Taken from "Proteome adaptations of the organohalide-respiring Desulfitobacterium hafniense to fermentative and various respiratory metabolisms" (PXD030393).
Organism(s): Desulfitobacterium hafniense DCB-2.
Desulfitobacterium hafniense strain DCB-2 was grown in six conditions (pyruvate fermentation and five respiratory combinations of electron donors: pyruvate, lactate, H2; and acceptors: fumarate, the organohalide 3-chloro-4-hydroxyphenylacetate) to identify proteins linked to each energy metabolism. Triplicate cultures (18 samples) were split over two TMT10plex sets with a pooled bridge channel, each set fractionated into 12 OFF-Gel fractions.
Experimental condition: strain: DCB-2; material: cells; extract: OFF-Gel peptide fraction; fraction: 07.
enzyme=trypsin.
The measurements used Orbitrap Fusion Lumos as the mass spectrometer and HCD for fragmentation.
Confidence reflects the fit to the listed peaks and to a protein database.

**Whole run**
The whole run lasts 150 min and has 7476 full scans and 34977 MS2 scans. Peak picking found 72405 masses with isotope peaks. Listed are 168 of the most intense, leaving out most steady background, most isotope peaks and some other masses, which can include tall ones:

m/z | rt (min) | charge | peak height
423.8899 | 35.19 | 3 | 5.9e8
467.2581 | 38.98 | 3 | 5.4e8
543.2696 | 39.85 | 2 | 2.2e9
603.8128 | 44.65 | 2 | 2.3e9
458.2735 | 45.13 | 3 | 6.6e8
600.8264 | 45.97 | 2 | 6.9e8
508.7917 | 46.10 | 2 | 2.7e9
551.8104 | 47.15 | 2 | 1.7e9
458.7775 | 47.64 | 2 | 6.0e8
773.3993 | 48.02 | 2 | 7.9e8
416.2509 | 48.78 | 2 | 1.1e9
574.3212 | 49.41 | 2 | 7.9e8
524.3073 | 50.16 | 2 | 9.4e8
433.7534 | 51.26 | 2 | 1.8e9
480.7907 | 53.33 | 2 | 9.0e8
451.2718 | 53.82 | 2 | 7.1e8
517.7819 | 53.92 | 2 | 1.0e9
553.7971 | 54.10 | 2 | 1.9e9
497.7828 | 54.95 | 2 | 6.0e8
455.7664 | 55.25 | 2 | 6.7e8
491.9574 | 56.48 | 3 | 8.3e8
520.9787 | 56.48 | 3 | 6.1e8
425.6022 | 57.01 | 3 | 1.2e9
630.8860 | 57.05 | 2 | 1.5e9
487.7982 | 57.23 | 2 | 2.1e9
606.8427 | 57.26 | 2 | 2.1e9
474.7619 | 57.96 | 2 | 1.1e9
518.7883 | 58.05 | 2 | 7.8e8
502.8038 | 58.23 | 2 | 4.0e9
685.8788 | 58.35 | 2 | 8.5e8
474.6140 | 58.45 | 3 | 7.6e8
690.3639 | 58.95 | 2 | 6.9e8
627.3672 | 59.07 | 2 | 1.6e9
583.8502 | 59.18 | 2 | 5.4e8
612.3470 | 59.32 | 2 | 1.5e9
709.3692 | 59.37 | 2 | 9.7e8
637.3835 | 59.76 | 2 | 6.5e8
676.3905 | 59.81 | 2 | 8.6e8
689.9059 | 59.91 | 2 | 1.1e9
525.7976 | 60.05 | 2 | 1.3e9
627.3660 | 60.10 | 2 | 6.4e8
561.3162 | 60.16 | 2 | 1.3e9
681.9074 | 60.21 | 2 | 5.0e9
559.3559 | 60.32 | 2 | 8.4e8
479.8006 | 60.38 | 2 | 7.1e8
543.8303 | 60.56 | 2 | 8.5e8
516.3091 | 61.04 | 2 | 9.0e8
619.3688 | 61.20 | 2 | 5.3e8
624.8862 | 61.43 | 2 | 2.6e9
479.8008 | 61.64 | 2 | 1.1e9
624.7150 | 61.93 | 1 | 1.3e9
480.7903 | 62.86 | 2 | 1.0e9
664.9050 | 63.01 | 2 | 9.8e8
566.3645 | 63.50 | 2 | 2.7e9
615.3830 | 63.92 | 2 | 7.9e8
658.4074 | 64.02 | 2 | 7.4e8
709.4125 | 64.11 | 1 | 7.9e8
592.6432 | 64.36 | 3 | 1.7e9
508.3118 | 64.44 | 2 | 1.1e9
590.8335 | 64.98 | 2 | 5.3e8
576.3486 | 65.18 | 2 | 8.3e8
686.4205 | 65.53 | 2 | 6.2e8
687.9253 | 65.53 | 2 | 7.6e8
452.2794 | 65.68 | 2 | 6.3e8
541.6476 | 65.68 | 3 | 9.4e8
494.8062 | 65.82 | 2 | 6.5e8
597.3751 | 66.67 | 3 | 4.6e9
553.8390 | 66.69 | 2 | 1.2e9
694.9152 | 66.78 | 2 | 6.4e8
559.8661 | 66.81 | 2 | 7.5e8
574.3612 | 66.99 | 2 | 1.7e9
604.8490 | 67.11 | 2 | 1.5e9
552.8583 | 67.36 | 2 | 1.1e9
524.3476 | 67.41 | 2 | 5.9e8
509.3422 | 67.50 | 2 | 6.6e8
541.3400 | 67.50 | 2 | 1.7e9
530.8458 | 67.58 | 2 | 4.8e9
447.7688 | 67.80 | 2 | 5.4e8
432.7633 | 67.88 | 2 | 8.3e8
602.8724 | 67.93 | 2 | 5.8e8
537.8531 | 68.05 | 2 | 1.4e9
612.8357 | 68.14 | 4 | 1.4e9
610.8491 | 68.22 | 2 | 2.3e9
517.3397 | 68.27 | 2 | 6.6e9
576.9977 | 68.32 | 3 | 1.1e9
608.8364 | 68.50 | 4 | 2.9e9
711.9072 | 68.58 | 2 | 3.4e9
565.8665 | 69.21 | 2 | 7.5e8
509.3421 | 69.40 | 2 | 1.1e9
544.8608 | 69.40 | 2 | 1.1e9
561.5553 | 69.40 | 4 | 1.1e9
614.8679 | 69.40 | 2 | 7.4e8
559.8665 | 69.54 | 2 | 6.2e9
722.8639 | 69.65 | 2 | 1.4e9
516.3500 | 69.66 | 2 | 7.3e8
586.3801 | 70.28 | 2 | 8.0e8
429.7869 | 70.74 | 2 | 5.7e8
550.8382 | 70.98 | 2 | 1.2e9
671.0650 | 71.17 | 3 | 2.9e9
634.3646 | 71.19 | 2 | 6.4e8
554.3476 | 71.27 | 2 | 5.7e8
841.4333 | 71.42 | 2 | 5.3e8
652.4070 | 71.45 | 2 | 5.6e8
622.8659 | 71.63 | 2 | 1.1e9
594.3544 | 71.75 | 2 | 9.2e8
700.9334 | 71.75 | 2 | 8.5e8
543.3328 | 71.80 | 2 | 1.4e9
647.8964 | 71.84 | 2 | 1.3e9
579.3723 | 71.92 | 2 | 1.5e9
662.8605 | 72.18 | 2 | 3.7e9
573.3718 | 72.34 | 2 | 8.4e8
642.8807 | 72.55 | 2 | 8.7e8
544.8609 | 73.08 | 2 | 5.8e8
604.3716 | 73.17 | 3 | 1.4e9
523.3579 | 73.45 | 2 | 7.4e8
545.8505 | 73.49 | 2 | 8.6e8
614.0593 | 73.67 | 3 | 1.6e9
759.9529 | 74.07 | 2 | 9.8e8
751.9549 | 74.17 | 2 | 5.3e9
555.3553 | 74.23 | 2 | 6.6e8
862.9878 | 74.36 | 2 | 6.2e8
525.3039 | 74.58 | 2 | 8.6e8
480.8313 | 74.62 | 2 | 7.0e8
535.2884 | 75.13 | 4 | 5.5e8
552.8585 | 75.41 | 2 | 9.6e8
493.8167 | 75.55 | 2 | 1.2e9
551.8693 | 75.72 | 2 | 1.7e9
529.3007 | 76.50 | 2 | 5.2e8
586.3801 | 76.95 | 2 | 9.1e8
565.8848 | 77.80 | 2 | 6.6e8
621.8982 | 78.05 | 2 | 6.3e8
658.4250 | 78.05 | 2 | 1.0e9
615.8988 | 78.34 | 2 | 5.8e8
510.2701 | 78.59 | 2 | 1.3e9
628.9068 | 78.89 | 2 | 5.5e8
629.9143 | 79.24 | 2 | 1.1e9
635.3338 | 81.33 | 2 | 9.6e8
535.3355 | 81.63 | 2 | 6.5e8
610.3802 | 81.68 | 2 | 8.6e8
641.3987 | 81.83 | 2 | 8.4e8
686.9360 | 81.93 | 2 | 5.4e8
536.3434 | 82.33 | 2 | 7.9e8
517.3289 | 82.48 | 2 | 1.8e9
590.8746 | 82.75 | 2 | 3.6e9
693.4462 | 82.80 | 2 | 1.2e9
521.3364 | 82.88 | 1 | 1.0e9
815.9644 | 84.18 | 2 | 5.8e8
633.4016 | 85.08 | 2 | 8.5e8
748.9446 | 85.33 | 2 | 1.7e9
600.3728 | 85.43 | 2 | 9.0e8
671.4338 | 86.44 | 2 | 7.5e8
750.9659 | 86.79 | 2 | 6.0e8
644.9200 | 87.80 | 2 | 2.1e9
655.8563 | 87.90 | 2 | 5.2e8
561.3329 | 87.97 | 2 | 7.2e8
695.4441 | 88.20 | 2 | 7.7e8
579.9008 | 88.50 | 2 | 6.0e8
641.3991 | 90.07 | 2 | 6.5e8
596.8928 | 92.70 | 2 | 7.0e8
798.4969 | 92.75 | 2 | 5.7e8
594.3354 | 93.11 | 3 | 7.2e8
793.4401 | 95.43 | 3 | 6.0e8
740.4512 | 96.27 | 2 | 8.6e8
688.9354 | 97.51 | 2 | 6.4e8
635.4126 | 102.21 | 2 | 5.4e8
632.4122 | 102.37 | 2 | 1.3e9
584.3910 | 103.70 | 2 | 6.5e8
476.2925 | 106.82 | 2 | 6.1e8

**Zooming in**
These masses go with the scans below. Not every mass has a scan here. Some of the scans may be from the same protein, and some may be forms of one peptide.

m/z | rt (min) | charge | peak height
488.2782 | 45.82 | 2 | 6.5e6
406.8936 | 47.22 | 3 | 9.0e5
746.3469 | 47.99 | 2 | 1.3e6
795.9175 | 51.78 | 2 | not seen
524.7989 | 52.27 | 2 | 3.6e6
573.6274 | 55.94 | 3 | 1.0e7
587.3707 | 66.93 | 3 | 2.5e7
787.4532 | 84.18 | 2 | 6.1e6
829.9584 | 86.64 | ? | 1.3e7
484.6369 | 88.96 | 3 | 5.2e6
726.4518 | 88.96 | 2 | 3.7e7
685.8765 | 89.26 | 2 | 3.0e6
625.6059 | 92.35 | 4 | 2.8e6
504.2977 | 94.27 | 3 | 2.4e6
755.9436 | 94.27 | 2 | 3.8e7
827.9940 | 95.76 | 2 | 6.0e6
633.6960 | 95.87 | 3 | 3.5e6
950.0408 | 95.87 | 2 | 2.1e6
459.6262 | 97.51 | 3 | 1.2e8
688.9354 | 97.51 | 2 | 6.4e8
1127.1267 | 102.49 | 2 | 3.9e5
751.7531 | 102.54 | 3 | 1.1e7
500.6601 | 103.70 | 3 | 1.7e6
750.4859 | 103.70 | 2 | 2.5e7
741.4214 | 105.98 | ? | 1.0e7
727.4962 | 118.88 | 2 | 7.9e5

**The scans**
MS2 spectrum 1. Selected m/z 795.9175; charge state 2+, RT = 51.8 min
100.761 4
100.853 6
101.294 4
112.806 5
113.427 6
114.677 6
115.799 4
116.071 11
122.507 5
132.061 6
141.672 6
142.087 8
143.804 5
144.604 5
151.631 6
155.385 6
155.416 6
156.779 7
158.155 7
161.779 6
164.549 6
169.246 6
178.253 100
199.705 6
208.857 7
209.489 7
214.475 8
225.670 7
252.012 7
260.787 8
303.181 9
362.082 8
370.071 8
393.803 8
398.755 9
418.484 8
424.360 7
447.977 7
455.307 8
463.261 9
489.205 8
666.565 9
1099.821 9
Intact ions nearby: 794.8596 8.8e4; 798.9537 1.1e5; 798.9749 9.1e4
Putative peptide: not identified

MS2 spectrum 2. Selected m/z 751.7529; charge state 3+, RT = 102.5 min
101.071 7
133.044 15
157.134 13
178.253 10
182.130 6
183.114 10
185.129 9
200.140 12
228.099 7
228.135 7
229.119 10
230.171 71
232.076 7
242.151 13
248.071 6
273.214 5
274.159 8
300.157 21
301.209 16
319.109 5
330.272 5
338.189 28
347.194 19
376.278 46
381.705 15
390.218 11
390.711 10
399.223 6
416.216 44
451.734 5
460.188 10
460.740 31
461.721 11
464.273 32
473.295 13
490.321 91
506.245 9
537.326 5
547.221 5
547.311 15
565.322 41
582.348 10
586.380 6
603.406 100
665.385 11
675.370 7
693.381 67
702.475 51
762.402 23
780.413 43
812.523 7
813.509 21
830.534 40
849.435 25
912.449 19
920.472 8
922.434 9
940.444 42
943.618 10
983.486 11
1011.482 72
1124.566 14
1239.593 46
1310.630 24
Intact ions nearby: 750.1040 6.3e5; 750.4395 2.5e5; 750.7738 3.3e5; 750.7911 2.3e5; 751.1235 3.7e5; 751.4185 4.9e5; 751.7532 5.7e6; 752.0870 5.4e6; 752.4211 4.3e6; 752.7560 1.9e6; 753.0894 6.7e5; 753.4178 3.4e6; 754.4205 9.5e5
Putative peptide: (+229.16)-AYTQSC(+57.02)ALDAIQVLNK(+229.16) (99%)
Annotated peaks: y1 = 376.278, y2 = 490.321, y3 = 603.406, y4 = 702.475, y5 = 830.534, y6 = 943.618, b1 = 301.209, b2 = 464.273, b3 = 565.322, b4 = 693.381, b5 = 780.413, b6 = 940.444, b7 = 1011.482, b8 = 1124.566, b9 = 1239.593, b10 = 1310.630, y2-NH3 = 473.295, y3-NH3 = 586.380, y5-NH3 = 813.509, b3-H2O = 547.311, b4-H2O = 675.370, b5-H2O = 762.402, b6-H2O = 922.434, a1 = 273.214, a3 = 537.326, a4 = 665.385, a6 = 912.449, a7 = 983.486, int. AL-CO = 157.134, int. AL = 185.129, int. QV-CO = 200.140, int. QV = 228.135, int. LD = 229.119, int. C(+57.02)A = 232.076, int. IQ = 242.151, int. SC(+57.02) = 248.071, int. ALD = 300.157, int. SC(+57.02)A = 319.109, int. C(+57.02)ALD = 460.188, Q immonium = 101.071, C(cam) immonium = 133.044, whole tag = 230.171

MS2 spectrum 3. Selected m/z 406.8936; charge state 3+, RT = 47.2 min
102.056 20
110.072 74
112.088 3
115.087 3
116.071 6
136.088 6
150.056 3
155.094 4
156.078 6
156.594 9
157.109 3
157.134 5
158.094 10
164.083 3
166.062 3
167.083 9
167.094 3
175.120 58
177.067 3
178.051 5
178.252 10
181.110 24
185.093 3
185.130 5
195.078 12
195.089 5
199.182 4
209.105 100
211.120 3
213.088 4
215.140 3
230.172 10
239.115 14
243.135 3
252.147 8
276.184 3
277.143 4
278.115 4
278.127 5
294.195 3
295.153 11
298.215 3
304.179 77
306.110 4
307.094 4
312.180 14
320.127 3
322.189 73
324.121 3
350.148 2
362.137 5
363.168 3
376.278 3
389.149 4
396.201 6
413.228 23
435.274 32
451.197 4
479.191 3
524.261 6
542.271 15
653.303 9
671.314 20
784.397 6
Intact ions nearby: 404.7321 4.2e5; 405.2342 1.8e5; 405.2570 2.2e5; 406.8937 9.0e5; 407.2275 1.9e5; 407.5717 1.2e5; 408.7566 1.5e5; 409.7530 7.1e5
Putative peptide: HALIIEETHR (99%)
Annotated peaks: y1 = 175.120, y2 = 312.180, y2++ = 156.594, y3 = 413.228, y4 = 542.271, y5 = 671.314, y6 = 784.397, b2 = 209.105, b3 = 322.189, b4 = 435.274, y1-H2O = 157.109, y1-NH3 = 158.094, y2-NH3 = 295.153, y3-NH3 = 396.201, y4-H2O = 524.261, y5-H2O = 653.303, b3-H2O = 304.179, a2 = 181.110, a3 = 294.195, int. AL-CO = 157.134, int. AL = 185.130, int. TH-CO = 211.120, int. IE-CO = 215.140, int. TH = 239.115, int. IE = 243.135, int. ALI = 298.215, E immonium = 102.056, H immonium = 110.072, R-NH3 immonium = 112.088

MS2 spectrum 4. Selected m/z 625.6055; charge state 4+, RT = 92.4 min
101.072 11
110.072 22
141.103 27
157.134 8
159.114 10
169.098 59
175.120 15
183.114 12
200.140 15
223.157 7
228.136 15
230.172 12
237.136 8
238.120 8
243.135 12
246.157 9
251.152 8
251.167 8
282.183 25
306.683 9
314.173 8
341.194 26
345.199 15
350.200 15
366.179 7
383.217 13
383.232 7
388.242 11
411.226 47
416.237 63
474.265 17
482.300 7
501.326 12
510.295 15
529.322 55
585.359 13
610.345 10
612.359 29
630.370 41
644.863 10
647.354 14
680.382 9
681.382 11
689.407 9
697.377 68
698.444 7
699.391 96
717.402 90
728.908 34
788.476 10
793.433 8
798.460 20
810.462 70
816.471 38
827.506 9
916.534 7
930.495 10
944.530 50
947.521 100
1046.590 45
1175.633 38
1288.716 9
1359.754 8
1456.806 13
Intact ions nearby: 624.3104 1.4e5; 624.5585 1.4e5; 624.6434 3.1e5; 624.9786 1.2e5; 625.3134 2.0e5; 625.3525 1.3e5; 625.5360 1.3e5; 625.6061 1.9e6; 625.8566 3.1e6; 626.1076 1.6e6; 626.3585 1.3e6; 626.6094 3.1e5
Putative peptide: (+229.16)-DAITSVQVPAIEVHLSNIHAR (99%)
Annotated peaks: y1 = 175.120, y2 = 246.157, y3 = 383.217, y5 = 610.345, y6 = 697.377, y7 = 810.462, y8 = 947.521, y8++ = 474.265, y9 = 1046.590, y10 = 1175.633, y11 = 1288.716, y11++ = 644.863, y12 = 1359.754, y12++ = 680.382, y13 = 1456.806, y13++ = 728.908, b1 = 345.199, b2 = 416.237, b3 = 529.322, b4 = 630.370, b5 = 717.402, b6 = 816.471, b7 = 944.530, y7-NH3 = 793.433, y8-NH3 = 930.495, b4-H2O = 612.359, b5-H2O = 699.391, b6-H2O = 798.460, a2 = 388.242, a3 = 501.326, a5 = 689.407, a6 = 788.476, a7 = 916.534, int. PA-CO = 141.103, int. PA = 169.098, int. VQ-CO = 200.140, int. HL-CO = 223.157, int. VQ = 228.136, int. VH = 237.136, int. IE = 243.135, int. HL = 251.152, int. PAI = 282.183, int. AIE = 314.173, int. EVH = 366.179, int. PAIE = 411.226, int. PAIEV = 510.295, int. PAIEVH = 647.354, Q immonium = 101.072, H immonium = 110.072, whole tag = 230.172

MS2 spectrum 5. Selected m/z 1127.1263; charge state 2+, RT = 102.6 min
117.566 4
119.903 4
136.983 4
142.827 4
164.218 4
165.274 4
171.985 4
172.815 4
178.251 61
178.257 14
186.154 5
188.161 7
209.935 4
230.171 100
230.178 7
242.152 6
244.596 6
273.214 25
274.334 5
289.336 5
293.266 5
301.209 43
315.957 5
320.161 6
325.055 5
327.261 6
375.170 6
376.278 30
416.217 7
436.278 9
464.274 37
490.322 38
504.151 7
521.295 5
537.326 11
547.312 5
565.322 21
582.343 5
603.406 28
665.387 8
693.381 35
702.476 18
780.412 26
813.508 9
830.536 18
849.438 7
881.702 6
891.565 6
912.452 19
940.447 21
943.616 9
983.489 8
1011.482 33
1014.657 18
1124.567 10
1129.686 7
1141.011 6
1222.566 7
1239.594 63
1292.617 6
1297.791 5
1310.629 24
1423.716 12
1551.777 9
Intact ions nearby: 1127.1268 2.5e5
The same neutral mass as scan 2, in a different charge state and at about the same time. Shared peaks include scan 2's b9, b10, y1, y2, y3, y4, y5 and y6.
Putative peptide: (+229.16)-AYTQSC(+57.02)ALDAIQVLNK(+229.16) (99%)
Annotated peaks: y1 = 376.278, y2 = 490.322, y3 = 603.406, y4 = 702.476, y5 = 830.536, y6 = 943.616, y7 = 1014.657, y8 = 1129.686, b1 = 301.209, b2 = 464.274, b3 = 565.322, b4 = 693.381, b5 = 780.412, b6 = 940.447, b7 = 1011.482, b8 = 1124.567, b9 = 1239.594, b10 = 1310.629, b11 = 1423.716, b12 = 1551.777, y5-NH3 = 813.508, b3-H2O = 547.312, b9-NH3 = 1222.566, b10-H2O = 1292.617, a1 = 273.214, a2 = 436.278, a3 = 537.326, a4 = 665.387, a6 = 912.452, a7 = 983.489, int. IQ = 242.152, whole tag = 230.171

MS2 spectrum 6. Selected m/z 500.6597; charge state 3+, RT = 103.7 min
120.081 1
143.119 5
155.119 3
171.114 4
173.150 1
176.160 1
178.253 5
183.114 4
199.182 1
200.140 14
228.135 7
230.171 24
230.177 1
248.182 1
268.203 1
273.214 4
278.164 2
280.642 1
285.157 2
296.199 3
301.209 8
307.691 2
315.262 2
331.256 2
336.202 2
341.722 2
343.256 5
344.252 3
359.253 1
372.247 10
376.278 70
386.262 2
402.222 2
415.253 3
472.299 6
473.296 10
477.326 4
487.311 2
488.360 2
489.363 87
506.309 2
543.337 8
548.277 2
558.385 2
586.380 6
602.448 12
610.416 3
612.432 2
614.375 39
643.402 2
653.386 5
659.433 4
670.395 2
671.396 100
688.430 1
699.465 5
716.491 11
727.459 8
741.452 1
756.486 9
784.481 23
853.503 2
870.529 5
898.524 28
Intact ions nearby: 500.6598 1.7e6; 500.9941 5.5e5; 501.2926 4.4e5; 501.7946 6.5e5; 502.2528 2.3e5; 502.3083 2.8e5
Putative peptide: (+229.16)-AAELGLNILK(+229.16) (99%)
Annotated peaks: y1 = 376.278, y2 = 489.363, y3 = 602.448, y4 = 716.491, b1 = 301.209, b2 = 372.247, b4 = 614.375, b5 = 671.396, b6 = 784.481, b7 = 898.524, y1-NH3 = 359.253, y4-NH3 = 699.465, b5-H2O = 653.386, a1 = 273.214, a2 = 344.252, a3 = 473.296, a4 = 586.380, a5 = 643.402, a6 = 756.486, a7 = 870.529, int. LG-CO = 143.119, int. LG = 171.114, int. LN-CO = 200.140, int. LN = 228.135, int. GLN = 285.157, whole tag = 230.171

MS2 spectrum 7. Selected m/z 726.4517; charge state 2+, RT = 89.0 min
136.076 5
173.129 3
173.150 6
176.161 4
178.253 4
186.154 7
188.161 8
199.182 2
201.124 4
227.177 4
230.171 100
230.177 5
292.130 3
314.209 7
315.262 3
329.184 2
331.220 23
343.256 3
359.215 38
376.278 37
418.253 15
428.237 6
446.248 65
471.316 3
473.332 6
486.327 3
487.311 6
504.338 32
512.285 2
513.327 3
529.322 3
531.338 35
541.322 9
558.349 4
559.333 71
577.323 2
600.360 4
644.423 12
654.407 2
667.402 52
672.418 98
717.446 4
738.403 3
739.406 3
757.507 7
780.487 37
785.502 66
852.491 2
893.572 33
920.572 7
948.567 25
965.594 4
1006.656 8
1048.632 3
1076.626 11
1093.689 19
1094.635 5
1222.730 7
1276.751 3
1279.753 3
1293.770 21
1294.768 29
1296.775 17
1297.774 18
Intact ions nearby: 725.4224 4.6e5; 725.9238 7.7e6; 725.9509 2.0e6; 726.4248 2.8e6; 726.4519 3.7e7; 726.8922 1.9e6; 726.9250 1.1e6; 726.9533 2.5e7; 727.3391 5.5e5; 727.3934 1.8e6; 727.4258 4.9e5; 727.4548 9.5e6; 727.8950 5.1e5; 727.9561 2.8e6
Putative peptide: (+229.16)-ESILLYQK(+229.16) (99%)
Annotated peaks: y1 = 376.278, y2 = 504.338, y3 = 667.402, y4 = 780.487, y5 = 893.572, y6 = 1006.656, y7 = 1093.689, b1 = 359.215, b2 = 446.248, b3 = 559.333, b4 = 672.418, b5 = 785.502, b6 = 948.567, b7 = 1076.626, y2-H2O = 486.327, y2-NH3 = 487.311, b2-H2O = 428.237, b3-H2O = 541.322, b4-H2O = 654.407, a1 = 331.220, a2 = 418.253, a3 = 531.338, a4 = 644.423, a5 = 757.507, a6 = 920.572, a7 = 1048.632, parent-H2O++ = 717.446, int. SI-CO = 173.129, int. IL-CO = 199.182, int. SI = 201.124, int. IL = 227.177, int. YQ = 292.130, int. SIL = 314.209, Y immonium = 136.076, whole tag = 230.171

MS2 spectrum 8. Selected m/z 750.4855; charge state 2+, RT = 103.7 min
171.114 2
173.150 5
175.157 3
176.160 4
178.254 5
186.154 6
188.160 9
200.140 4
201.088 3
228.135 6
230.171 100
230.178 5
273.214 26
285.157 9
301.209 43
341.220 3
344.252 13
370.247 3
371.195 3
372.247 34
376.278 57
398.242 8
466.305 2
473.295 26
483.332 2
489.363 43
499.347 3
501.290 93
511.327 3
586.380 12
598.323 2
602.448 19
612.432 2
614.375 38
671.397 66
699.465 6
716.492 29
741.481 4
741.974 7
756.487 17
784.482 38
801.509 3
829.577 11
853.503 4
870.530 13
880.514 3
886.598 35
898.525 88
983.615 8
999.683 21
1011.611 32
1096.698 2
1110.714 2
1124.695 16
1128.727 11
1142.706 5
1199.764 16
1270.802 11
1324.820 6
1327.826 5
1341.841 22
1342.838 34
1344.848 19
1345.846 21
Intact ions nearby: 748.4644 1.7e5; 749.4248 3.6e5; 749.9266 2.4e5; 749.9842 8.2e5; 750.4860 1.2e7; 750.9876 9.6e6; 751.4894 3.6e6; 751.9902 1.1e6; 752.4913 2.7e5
Same neutral mass as scan 6, at another charge and at about the same time. The peaks in common include scan 6's b4, b5, b6, b7, y1, y2, y3 and y4.
Putative peptide: (+229.16)-AAELGLNILK(+229.16) (99%)
Annotated peaks: y1 = 376.278, y2 = 489.363, y3 = 602.448, y4 = 716.492, y5 = 829.577, y6 = 886.598, y7 = 999.683, y8 = 1128.727, y9 = 1199.764, b1 = 301.209, b2 = 372.247, b3 = 501.290, b4 = 614.375, b5 = 671.397, b6 = 784.482, b7 = 898.525, b8 = 1011.611, b9 = 1124.695, y4-NH3 = 699.465, y8-H2O = 1110.714, b7-H2O = 880.514, a1 = 273.214, a2 = 344.252, a3 = 473.295, a4 = 586.380, a6 = 756.487, a7 = 870.530, a8 = 983.615, a9 = 1096.698, parent-H2O++ = 741.481, parent-NH3++ = 741.974, int. LG = 171.114, int. LN-CO = 200.140, int. AE = 201.088, int. LN = 228.135, int. GLN = 285.157, int. LNI = 341.220, int. AELG = 371.195, int. LGLN = 398.242, whole tag = 230.171

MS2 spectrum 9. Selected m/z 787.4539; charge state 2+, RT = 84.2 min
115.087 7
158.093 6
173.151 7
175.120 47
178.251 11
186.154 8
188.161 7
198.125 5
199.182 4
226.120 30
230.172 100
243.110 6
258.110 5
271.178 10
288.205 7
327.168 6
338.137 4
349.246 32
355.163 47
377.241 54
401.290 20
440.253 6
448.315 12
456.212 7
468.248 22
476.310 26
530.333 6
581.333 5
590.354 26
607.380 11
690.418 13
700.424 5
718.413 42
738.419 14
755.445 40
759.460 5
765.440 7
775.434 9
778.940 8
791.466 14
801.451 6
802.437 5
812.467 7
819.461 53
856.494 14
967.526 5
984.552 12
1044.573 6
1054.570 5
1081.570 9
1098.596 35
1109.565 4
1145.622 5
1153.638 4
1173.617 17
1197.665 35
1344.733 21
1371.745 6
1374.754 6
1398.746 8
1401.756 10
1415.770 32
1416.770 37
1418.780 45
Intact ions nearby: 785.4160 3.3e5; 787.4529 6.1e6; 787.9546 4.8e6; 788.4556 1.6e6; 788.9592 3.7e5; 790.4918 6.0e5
Putative peptide: (+229.16)-FVNQTPQEIIR (99%)
Annotated peaks: y1 = 175.120, y2 = 288.205, y3 = 401.290, y4 = 530.333, y6 = 755.445, y7 = 856.494, y8 = 984.552, y9 = 1098.596, y10 = 1197.665, b1 = 377.241, b2 = 476.310, b3 = 590.354, b4 = 718.413, b5 = 819.461, b7 = 1044.573, b8 = 1173.617, y1-NH3 = 158.093, y2-NH3 = 271.178, y6-NH3 = 738.419, y8-NH3 = 967.526, y9-NH3 = 1081.570, b5-H2O = 801.451, b5-NH3 = 802.437, a1 = 349.246, a2 = 448.315, a4 = 690.418, a5 = 791.466, a8 = 1145.622, parent-NH3++ = 778.940, int. PQ-CO = 198.125, int. PQ = 226.120, int. NQ = 243.110, int. QE = 258.110, int. QTP = 327.168, int. PQE = 355.163, int. TPQE = 456.212, int. PQEI = 468.248, int. PQEII = 581.333, whole tag = 230.172

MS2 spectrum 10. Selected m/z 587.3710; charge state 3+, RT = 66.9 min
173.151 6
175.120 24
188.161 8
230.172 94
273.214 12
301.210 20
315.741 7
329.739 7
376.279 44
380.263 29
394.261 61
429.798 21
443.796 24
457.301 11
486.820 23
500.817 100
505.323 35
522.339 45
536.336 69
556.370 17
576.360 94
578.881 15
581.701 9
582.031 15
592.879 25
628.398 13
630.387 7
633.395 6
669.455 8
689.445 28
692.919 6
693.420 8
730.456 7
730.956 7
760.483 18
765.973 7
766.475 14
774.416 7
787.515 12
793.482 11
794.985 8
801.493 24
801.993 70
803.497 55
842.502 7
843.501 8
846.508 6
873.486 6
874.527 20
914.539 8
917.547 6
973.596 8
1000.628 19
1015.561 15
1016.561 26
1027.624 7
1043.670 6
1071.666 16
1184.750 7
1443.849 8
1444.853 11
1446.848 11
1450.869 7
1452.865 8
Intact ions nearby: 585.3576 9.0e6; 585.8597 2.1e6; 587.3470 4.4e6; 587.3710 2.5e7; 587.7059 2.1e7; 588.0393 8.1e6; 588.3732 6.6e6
Putative peptide: (+229.16)-AK(+229.16)EVNAIAEK(+229.16) (99%)
Annotated peaks: y1 = 376.279, y2 = 505.323, y3 = 576.360, y4 = 689.445, y5 = 760.483, y6 = 874.527, y7 = 973.596, y9++ = 730.456, b1 = 301.210, b2++ = 329.739, b3 = 787.515, b3++ = 394.261, b4++ = 443.796, b5 = 1000.628, b5++ = 500.817, b6 = 1071.666, b6++ = 536.336, b7 = 1184.750, b7++ = 592.879, b8++ = 628.398, b9++ = 692.919, a1 = 273.214, a6 = 1043.670, parent-NH3+++ = 581.701, whole tag = 230.172, parent-NH3+++ M+1 = 582.031, b9++ M+1 = 693.420, y9++ M+1 = 730.956

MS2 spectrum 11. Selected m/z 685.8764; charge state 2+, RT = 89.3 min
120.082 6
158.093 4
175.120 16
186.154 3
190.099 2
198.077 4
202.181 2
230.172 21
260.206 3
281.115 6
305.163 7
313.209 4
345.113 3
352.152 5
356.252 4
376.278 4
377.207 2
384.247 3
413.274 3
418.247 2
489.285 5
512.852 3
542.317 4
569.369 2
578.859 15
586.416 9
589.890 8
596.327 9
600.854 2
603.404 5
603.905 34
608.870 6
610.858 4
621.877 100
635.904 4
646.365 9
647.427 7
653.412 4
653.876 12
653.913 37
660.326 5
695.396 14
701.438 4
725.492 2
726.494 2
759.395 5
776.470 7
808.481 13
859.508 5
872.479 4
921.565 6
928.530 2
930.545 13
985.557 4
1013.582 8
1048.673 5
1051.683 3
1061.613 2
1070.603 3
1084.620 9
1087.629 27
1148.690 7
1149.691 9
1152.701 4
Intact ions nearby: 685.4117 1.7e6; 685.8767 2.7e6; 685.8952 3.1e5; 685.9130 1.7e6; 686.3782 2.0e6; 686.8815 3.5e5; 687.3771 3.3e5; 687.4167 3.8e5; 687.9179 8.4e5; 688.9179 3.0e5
Putative peptide: (+229.16)-M(+15.99)AM(+15.99)EVLLFR (90%)
Annotated peaks: y1 = 175.120, y5 = 647.427, y6 = 776.470, b1 = 377.207, y1-NH3 = 158.093, y2-NH3 = 305.163, y3-NH3 = 418.247, y7-CH4SO = 859.508, y8-CH4SO = 930.545, b2-CH4SO = 384.247, b4-CH4SO = 660.326, b5-CH4SO = 759.395, b6-CH4SO = 872.479, b7-CH4SO = 985.557, parent-CH4SO++ = 653.876, F immonium = 120.082, whole tag = 230.172

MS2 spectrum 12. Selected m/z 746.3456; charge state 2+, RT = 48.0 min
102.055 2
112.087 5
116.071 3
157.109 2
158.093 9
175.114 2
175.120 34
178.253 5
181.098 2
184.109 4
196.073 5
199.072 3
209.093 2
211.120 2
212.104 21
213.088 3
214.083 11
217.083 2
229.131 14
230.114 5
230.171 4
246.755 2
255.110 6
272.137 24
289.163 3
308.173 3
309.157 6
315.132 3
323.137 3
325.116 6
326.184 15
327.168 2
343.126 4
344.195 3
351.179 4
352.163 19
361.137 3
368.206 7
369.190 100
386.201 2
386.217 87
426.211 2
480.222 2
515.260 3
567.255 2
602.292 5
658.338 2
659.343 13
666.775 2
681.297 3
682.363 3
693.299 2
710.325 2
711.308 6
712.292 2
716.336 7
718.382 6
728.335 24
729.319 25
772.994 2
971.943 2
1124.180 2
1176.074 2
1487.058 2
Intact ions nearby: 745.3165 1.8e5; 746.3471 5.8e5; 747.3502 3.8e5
Putative peptide: no confident match

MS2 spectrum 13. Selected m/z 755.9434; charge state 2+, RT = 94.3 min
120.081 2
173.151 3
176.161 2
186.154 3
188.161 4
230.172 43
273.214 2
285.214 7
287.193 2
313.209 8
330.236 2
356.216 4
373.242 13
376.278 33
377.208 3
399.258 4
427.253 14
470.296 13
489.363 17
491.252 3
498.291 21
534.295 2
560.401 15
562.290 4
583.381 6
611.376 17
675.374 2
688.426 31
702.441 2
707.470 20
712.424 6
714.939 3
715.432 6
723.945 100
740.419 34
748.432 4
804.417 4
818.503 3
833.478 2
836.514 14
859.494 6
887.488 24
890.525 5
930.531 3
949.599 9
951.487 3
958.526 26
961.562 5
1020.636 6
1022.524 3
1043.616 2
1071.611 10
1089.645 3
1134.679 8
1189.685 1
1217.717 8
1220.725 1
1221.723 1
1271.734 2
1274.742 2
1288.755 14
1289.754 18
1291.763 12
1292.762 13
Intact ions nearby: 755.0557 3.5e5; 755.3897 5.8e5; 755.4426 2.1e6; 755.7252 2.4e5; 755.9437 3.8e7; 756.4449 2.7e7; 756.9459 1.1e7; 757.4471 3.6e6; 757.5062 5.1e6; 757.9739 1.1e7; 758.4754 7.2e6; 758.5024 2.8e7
Putative peptide: (+229.16)-M(+15.99)NALEFAIK(+229.16) (99%)
Annotated peaks: y1 = 376.278, y2 = 489.363, y3 = 560.401, y4 = 707.470, y5 = 836.514, y6 = 949.599, y7 = 1020.636, y8 = 1134.679, b1 = 377.208, b2 = 491.252, b3 = 562.290, b4 = 675.374, b5 = 804.417, b6 = 951.487, b7 = 1022.524, y5-H2O = 818.503, b2-CH4SO = 427.253, b3-CH4SO = 498.291, b4-CH4SO = 611.376, b5-CH4SO = 740.419, b6-CH4SO = 887.488, b7-CH4SO = 958.526, b8-CH4SO = 1071.611, a3 = 534.295, parent-CH4SO++ = 723.945, F immonium = 120.081, whole tag = 230.172

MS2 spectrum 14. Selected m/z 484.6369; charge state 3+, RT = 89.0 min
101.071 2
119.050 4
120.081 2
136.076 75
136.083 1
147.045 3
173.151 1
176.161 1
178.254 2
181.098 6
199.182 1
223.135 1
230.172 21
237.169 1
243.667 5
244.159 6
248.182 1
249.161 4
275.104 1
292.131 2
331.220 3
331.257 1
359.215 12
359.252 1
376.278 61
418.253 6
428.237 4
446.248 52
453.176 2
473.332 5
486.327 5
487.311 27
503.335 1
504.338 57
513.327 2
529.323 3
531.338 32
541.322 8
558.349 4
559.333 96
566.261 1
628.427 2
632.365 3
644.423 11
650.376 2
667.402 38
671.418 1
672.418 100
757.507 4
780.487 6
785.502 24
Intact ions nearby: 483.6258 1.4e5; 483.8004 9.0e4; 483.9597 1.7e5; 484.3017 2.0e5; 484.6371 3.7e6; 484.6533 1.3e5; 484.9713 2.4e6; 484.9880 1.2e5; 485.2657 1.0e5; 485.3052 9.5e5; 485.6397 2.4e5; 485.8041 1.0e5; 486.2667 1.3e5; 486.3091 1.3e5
Same neutral mass as scan 7, in a different charge state and at about the same time. Shared peaks include scan 7's b2, b3, b4, b5, y1, y2, y3 and y4.
Putative peptide: (+229.16)-ESILLYQK(+229.16) (99%)
Annotated peaks: y1 = 376.278, y2 = 504.338, y3 = 667.402, y4 = 780.487, b1 = 359.215, b2 = 446.248, b3 = 559.333, b4 = 672.418, b5 = 785.502, y1-NH3 = 359.252, y2-H2O = 486.327, y2-NH3 = 487.311, y2-NH3++ = 244.159, y3-NH3 = 650.376, b2-H2O = 428.237, b3-H2O = 541.322, a1 = 331.220, a2 = 418.253, a3 = 531.338, a4 = 644.423, a5 = 757.507, int. YQ = 292.131, Q immonium = 101.071, Y immonium = 136.076, whole tag = 230.172

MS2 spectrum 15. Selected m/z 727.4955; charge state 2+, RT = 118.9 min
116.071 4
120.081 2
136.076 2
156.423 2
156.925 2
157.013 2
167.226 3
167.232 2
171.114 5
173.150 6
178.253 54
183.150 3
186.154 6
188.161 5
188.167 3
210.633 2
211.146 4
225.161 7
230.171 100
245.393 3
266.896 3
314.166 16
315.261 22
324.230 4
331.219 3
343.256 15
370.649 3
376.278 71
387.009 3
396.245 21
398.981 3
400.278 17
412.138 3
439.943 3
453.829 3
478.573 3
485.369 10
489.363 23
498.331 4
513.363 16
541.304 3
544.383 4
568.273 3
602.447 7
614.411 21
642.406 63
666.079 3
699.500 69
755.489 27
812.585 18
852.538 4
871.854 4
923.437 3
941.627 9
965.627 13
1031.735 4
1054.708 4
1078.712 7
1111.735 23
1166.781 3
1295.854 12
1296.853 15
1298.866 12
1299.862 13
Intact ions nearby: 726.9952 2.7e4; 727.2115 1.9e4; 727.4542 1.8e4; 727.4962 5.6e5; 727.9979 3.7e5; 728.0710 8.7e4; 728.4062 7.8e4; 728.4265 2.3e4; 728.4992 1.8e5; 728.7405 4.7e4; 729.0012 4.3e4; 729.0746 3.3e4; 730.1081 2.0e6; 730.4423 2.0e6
Putative peptide: (+229.16)-IGLELPILK(+229.16) (99%)
Annotated peaks: y1 = 376.278, y2 = 489.363, y3 = 602.447, y4 = 699.500, y5 = 812.585, y6 = 941.627, y7 = 1054.708, y8 = 1111.735, b1 = 343.256, b2 = 400.278, b3 = 513.363, b4 = 642.406, b5 = 755.489, b6 = 852.538, b7 = 965.627, b8 = 1078.712, a1 = 315.261, a3 = 485.369, a4 = 614.411, int. GL = 171.114, int. LP-CO = 183.150, int. LP = 211.146, int. LPI = 324.230, whole tag = 230.171

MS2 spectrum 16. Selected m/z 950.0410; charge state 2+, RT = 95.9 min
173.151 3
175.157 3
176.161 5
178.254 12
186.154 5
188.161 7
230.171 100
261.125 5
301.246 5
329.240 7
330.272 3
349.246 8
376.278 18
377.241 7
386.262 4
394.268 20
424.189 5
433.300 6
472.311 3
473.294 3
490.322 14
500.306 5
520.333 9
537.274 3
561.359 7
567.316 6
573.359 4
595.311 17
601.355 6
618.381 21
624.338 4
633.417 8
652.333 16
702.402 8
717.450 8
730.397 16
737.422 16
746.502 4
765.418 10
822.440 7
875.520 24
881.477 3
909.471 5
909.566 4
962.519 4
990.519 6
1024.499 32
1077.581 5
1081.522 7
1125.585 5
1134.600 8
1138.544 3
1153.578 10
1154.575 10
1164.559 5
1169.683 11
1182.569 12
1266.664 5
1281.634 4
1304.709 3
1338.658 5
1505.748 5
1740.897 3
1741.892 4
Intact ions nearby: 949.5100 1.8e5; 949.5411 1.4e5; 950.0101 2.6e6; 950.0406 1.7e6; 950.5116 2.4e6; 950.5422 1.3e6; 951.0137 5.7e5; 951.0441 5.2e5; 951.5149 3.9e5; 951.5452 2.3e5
Putative peptide: (+229.16)-VGNTEPYYILSGK(+229.16) (99%)
Annotated peaks: y1 = 376.278, y2 = 433.300, y3 = 520.333, y4 = 633.417, y5 = 746.502, y6 = 909.566, y8 = 1169.683, b1 = 329.240, b2 = 386.262, b3 = 500.306, b4 = 601.355, b5 = 730.397, b7 = 990.519, b8 = 1153.578, b9 = 1266.664, a1 = 301.246, a3 = 472.311, a4 = 573.359, a5 = 702.402, a7 = 962.519, a8 = 1125.585, int. PYY = 424.189, int. PYYI = 537.274, whole tag = 230.171, b8 M+1 = 1154.575

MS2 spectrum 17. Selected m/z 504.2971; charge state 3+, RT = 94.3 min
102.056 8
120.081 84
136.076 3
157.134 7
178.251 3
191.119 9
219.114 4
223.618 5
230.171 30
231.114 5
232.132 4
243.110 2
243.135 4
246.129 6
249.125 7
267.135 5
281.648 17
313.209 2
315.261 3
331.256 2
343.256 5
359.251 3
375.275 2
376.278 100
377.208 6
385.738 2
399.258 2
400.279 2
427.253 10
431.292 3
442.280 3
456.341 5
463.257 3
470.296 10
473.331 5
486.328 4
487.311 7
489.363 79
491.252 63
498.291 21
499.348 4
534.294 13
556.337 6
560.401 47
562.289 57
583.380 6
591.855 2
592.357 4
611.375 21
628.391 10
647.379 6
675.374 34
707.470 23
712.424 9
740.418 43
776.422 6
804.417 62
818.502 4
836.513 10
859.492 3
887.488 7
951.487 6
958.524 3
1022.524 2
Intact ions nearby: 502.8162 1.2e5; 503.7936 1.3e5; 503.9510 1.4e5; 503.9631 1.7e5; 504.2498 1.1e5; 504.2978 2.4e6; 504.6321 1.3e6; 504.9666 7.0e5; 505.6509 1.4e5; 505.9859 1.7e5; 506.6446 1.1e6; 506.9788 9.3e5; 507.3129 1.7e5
The same neutral mass as scan 13, in a different charge state and at about the same time. Shared peaks include that scan's b5, b6, b7, y1, y2, y3, y4 and y5.
Putative peptide: (+229.16)-M(+15.99)NALEFAIK(+229.16) (99%)
Annotated peaks: y1 = 376.278, y2 = 489.363, y3 = 560.401, y4 = 707.470, y5 = 836.513, b1 = 377.208, b2 = 491.252, b3 = 562.289, b4 = 675.374, b5 = 804.417, b6 = 951.487, b7 = 1022.524, y1-NH3 = 359.251, y5-H2O = 818.502, b2-CH4SO = 427.253, b4-CH4SO = 611.375, b5-CH4SO = 740.418, b6-CH4SO = 887.488, b7-CH4SO = 958.524, a2 = 463.257, a3 = 534.294, a4 = 647.379, a5 = 776.422, parent-H2O+++ = 498.291, int. FA-CO = 191.119, int. FA = 219.114, int. LE = 243.135, E immonium = 102.056, F immonium = 120.081, whole tag = 230.171

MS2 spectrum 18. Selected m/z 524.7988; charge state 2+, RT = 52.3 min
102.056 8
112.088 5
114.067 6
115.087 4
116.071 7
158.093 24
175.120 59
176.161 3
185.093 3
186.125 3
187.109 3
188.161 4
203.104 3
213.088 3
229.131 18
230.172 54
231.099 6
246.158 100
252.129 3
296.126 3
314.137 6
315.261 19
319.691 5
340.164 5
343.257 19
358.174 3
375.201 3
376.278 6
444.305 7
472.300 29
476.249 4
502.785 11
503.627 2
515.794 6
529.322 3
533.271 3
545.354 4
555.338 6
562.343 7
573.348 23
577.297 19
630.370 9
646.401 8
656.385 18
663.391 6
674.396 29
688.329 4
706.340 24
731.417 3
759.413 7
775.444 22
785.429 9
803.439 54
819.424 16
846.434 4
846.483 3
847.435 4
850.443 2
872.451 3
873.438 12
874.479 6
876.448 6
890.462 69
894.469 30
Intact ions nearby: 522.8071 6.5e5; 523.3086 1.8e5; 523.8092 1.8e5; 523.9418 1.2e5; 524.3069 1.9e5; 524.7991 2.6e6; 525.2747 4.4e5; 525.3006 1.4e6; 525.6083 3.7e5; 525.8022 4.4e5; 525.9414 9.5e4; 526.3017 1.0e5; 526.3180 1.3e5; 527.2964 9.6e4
Putative peptide: (+229.16)-IQ(+0.98)TTEAR (99%)
Annotated peaks: y1 = 175.120, y2 = 246.158, y3 = 375.201, y4 = 476.249, y5 = 577.297, y6 = 706.340, b1 = 343.257, b2 = 472.300, b3 = 573.348, b4 = 674.396, b5 = 803.439, b6 = 874.479, y1-NH3 = 158.093, y2-NH3 = 229.131, y3-NH3 = 358.174, y6-H2O = 688.329, b3-H2O = 555.338, b4-H2O = 656.385, b5-H2O = 785.429, a1 = 315.261, a2 = 444.305, a3 = 545.354, a4 = 646.401, a5 = 775.444, a6 = 846.483, parent-H2O++ = 515.794, int. TT-H2O = 185.093, int. TT = 203.104, int. Q(+0.98)T-H2O = 213.088, int. Q(+0.98)T = 231.099, E immonium = 102.056, R-NH3 immonium = 112.088, whole tag = 230.172

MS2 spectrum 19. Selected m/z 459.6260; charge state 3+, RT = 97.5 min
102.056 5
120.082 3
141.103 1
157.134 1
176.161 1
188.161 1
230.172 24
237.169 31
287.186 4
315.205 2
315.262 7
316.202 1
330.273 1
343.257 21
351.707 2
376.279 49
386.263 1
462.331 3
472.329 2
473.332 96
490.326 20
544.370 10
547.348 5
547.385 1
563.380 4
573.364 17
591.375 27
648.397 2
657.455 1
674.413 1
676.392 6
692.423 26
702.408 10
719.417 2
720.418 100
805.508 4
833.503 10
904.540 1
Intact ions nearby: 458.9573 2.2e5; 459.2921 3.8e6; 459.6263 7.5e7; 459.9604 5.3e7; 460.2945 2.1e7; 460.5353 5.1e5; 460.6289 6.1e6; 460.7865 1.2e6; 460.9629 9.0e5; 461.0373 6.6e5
Putative peptide: (+229.16)-LFTEIAPK(+229.16) (99%)
Annotated peaks: y1 = 376.279, y2 = 473.332, y2++ = 237.169, y3 = 544.370, y4 = 657.455, b1 = 343.257, b2 = 490.326, b3 = 591.375, b4 = 720.418, b5 = 833.503, b6 = 904.540, b3-H2O = 573.364, b4-H2O = 702.408, a1 = 315.262, a2 = 462.331, a3 = 563.380, a4 = 692.423, a5 = 805.508, E immonium = 102.056, F immonium = 120.082, whole tag = 230.172

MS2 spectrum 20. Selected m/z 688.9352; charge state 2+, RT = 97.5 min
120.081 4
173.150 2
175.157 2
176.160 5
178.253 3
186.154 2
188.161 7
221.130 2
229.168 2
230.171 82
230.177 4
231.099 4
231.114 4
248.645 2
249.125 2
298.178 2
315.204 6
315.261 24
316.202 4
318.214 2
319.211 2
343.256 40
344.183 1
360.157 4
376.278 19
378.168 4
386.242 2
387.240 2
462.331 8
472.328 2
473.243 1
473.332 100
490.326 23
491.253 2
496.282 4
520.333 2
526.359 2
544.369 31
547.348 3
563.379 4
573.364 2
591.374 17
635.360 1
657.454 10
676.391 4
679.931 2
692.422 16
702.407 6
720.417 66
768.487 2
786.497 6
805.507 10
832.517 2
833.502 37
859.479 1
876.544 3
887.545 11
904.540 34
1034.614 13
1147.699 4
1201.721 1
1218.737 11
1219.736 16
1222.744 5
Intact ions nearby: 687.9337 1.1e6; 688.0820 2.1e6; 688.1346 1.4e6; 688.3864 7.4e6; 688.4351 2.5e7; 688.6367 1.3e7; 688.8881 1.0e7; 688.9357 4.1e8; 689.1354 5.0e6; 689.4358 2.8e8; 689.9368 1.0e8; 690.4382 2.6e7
The same neutral mass as scan 19, at another charge and at about the same time. Shared peaks include scan 19's b3, b4, b5, b6, y1, y2, y3 and y4.
Putative peptide: (+229.16)-LFTEIAPK(+229.16) (99%)
Annotated peaks: y1 = 376.278, y2 = 473.332, y3 = 544.369, y4 = 657.454, y5 = 786.497, y6 = 887.545, y7 = 1034.614, b1 = 343.256, b2 = 490.326, b3 = 591.374, b4 = 720.417, b5 = 833.502, b6 = 904.540, y3-H2O = 526.359, y5-H2O = 768.487, b3-H2O = 573.364, b4-H2O = 702.407, a1 = 315.261, a2 = 462.331, a3 = 563.379, a4 = 692.422, a5 = 805.507, a6 = 876.544, parent-H2O++ = 679.931, int. FT-CO = 221.130, int. TE = 231.099, int. FT-H2O = 231.114, int. FT = 249.125, int. TEI = 344.183, int. FTE-H2O = 360.157, int. FTE = 378.168, int. FTEI = 491.253, F immonium = 120.081, whole tag = 230.171

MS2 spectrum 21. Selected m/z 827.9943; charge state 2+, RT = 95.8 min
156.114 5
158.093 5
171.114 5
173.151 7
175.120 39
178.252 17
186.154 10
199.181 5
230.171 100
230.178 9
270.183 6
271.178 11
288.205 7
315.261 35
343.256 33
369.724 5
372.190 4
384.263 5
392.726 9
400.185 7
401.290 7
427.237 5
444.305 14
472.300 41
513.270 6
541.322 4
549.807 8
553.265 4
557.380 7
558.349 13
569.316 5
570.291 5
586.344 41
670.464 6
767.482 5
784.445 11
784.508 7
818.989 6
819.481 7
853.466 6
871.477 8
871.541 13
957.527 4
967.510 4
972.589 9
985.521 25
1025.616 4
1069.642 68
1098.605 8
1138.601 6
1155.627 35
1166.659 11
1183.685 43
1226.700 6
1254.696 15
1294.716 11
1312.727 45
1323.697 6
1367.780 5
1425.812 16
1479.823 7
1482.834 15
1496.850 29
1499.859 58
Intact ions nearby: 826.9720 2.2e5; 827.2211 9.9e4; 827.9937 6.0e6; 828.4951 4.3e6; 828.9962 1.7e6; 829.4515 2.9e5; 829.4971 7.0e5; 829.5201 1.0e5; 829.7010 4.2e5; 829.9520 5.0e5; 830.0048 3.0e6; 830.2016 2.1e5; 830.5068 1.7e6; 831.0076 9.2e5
Putative peptide: (+229.16)-IENPTSNLGVIIR (99%)
Annotated peaks: y1 = 175.120, y2 = 288.205, y3 = 401.290, y5 = 557.380, y6 = 670.464, y7 = 784.508, y8 = 871.541, y9 = 972.589, y10 = 1069.642, y11 = 1183.685, y12 = 1312.727, b1 = 343.256, b2 = 472.300, b3 = 586.344, b5 = 784.445, b6 = 871.477, b7 = 985.521, b8 = 1098.605, b9 = 1155.627, b10 = 1254.696, b11 = 1367.780, y1-NH3 = 158.093, y2-NH3 = 271.178, y3-NH3 = 384.263, y7-NH3 = 767.482, y11-NH3 = 1166.659, y12-H2O = 1294.716, b3-NH3 = 569.316, b6-H2O = 853.466, b7-H2O = 967.510, b9-NH3 = 1138.601, a1 = 315.261, a2 = 444.305, a3 = 558.349, a7 = 957.527, a10 = 1226.700, parent-H2O++ = 818.989, parent-NH3++ = 819.481, int. LG = 171.114, int. LGV = 270.183, int. SNLG = 372.190, int. NPTS = 400.185, int. PTSNL = 513.270, int. PTSNLG = 570.291, whole tag = 230.171

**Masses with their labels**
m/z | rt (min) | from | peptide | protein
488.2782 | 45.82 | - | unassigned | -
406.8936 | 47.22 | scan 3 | HALIIEETHR | Formylmethanofuran dehydrogenase subunit E region (B8FYU2)
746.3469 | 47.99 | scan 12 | unassigned | -
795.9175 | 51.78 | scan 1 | unassigned | -
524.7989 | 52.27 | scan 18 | (+229.16)-IQ(+0.98)TTEAR | rplQ
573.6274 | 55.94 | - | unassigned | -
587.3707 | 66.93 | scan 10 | (+229.16)-AK(+229.16)EVNAIAEK(+229.16) | rplQ
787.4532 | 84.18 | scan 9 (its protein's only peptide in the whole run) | (+229.16)-FVNQTPQEIIR | Uroporphyrinogen decarboxylase (URO-D) (B8FZI1) (rests on one peptide)
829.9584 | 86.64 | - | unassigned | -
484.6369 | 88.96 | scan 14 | (+229.16)-ESILLYQK(+229.16) | Rubrerythrin (B8FTA1)
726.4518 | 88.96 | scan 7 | (+229.16)-ESILLYQK(+229.16) | Rubrerythrin (B8FTA1)
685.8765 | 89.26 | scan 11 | (+229.16)-M(+15.99)AM(+15.99)EVLLFR | Nitrate reductase gamma subunit (B8G0Q5)
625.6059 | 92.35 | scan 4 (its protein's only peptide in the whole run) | (+229.16)-DAITSVQVPAIEVHLSNIHAR | aroQ (rests on one peptide)
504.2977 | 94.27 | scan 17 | (+229.16)-M(+15.99)NALEFAIK(+229.16) | Rubrerythrin (B8FTA1)
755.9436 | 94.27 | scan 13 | (+229.16)-M(+15.99)NALEFAIK(+229.16) | Rubrerythrin (B8FTA1)
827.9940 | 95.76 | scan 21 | (+229.16)-IENPTSNLGVIIR | Nitrate reductase gamma subunit (B8G0Q5)
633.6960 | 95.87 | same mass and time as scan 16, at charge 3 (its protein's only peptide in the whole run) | (+229.16)-VGNTEPYYILSGK(+229.16) | Cupin 2 conserved barrel domain protein (B8FWW6) (rests on one peptide)
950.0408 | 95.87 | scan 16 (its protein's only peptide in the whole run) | (+229.16)-VGNTEPYYILSGK(+229.16) | Cupin 2 conserved barrel domain protein (B8FWW6) (rests on one peptide)
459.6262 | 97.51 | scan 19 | (+229.16)-LFTEIAPK(+229.16) | rplQ
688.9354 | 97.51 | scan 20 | (+229.16)-LFTEIAPK(+229.16) | rplQ
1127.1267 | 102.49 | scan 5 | (+229.16)-AYTQSC(+57.02)ALDAIQVLNK(+229.16) | Formylmethanofuran dehydrogenase subunit E region (B8FYU2)
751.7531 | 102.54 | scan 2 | (+229.16)-AYTQSC(+57.02)ALDAIQVLNK(+229.16) | Formylmethanofuran dehydrogenase subunit E region (B8FYU2)
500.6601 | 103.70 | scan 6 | (+229.16)-AAELGLNILK(+229.16) | Ferredoxin (B8G2H8)
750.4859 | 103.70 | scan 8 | (+229.16)-AAELGLNILK(+229.16) | Ferredoxin (B8G2H8)
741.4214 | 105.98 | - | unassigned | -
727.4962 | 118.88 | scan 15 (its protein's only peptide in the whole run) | (+229.16)-IGLELPILK(+229.16) | Sortase family protein (B8FUN7) (rests on one peptide)

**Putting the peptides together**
- Scans 2, 3 and 5: 2 peptides of Formylmethanofuran dehydrogenase subunit E region (Dhaf_2992, B8FYU2). These scans cover residues 50-65 and 71-80 of its 152 residues.
- Scans 7, 13, 14 and 17: 2 peptides of Rubrerythrin (Dhaf_2304, B8FTA1). These scans cover residues 1-9 and 101-108 of its 161 residues.
- Scans 10, 18, 19 and 20: 3 peptides of Large ribosomal subunit protein bL17 (rplQ, B8G1Z5). These scans cover residues 30-46 and 75-82 of its 112 residues.
- Scans 11 and 21: 2 peptides of Nitrate reductase gamma subunit (Dhaf_0256, B8G0Q5). These scans cover residues 80-101 of its 333 residues.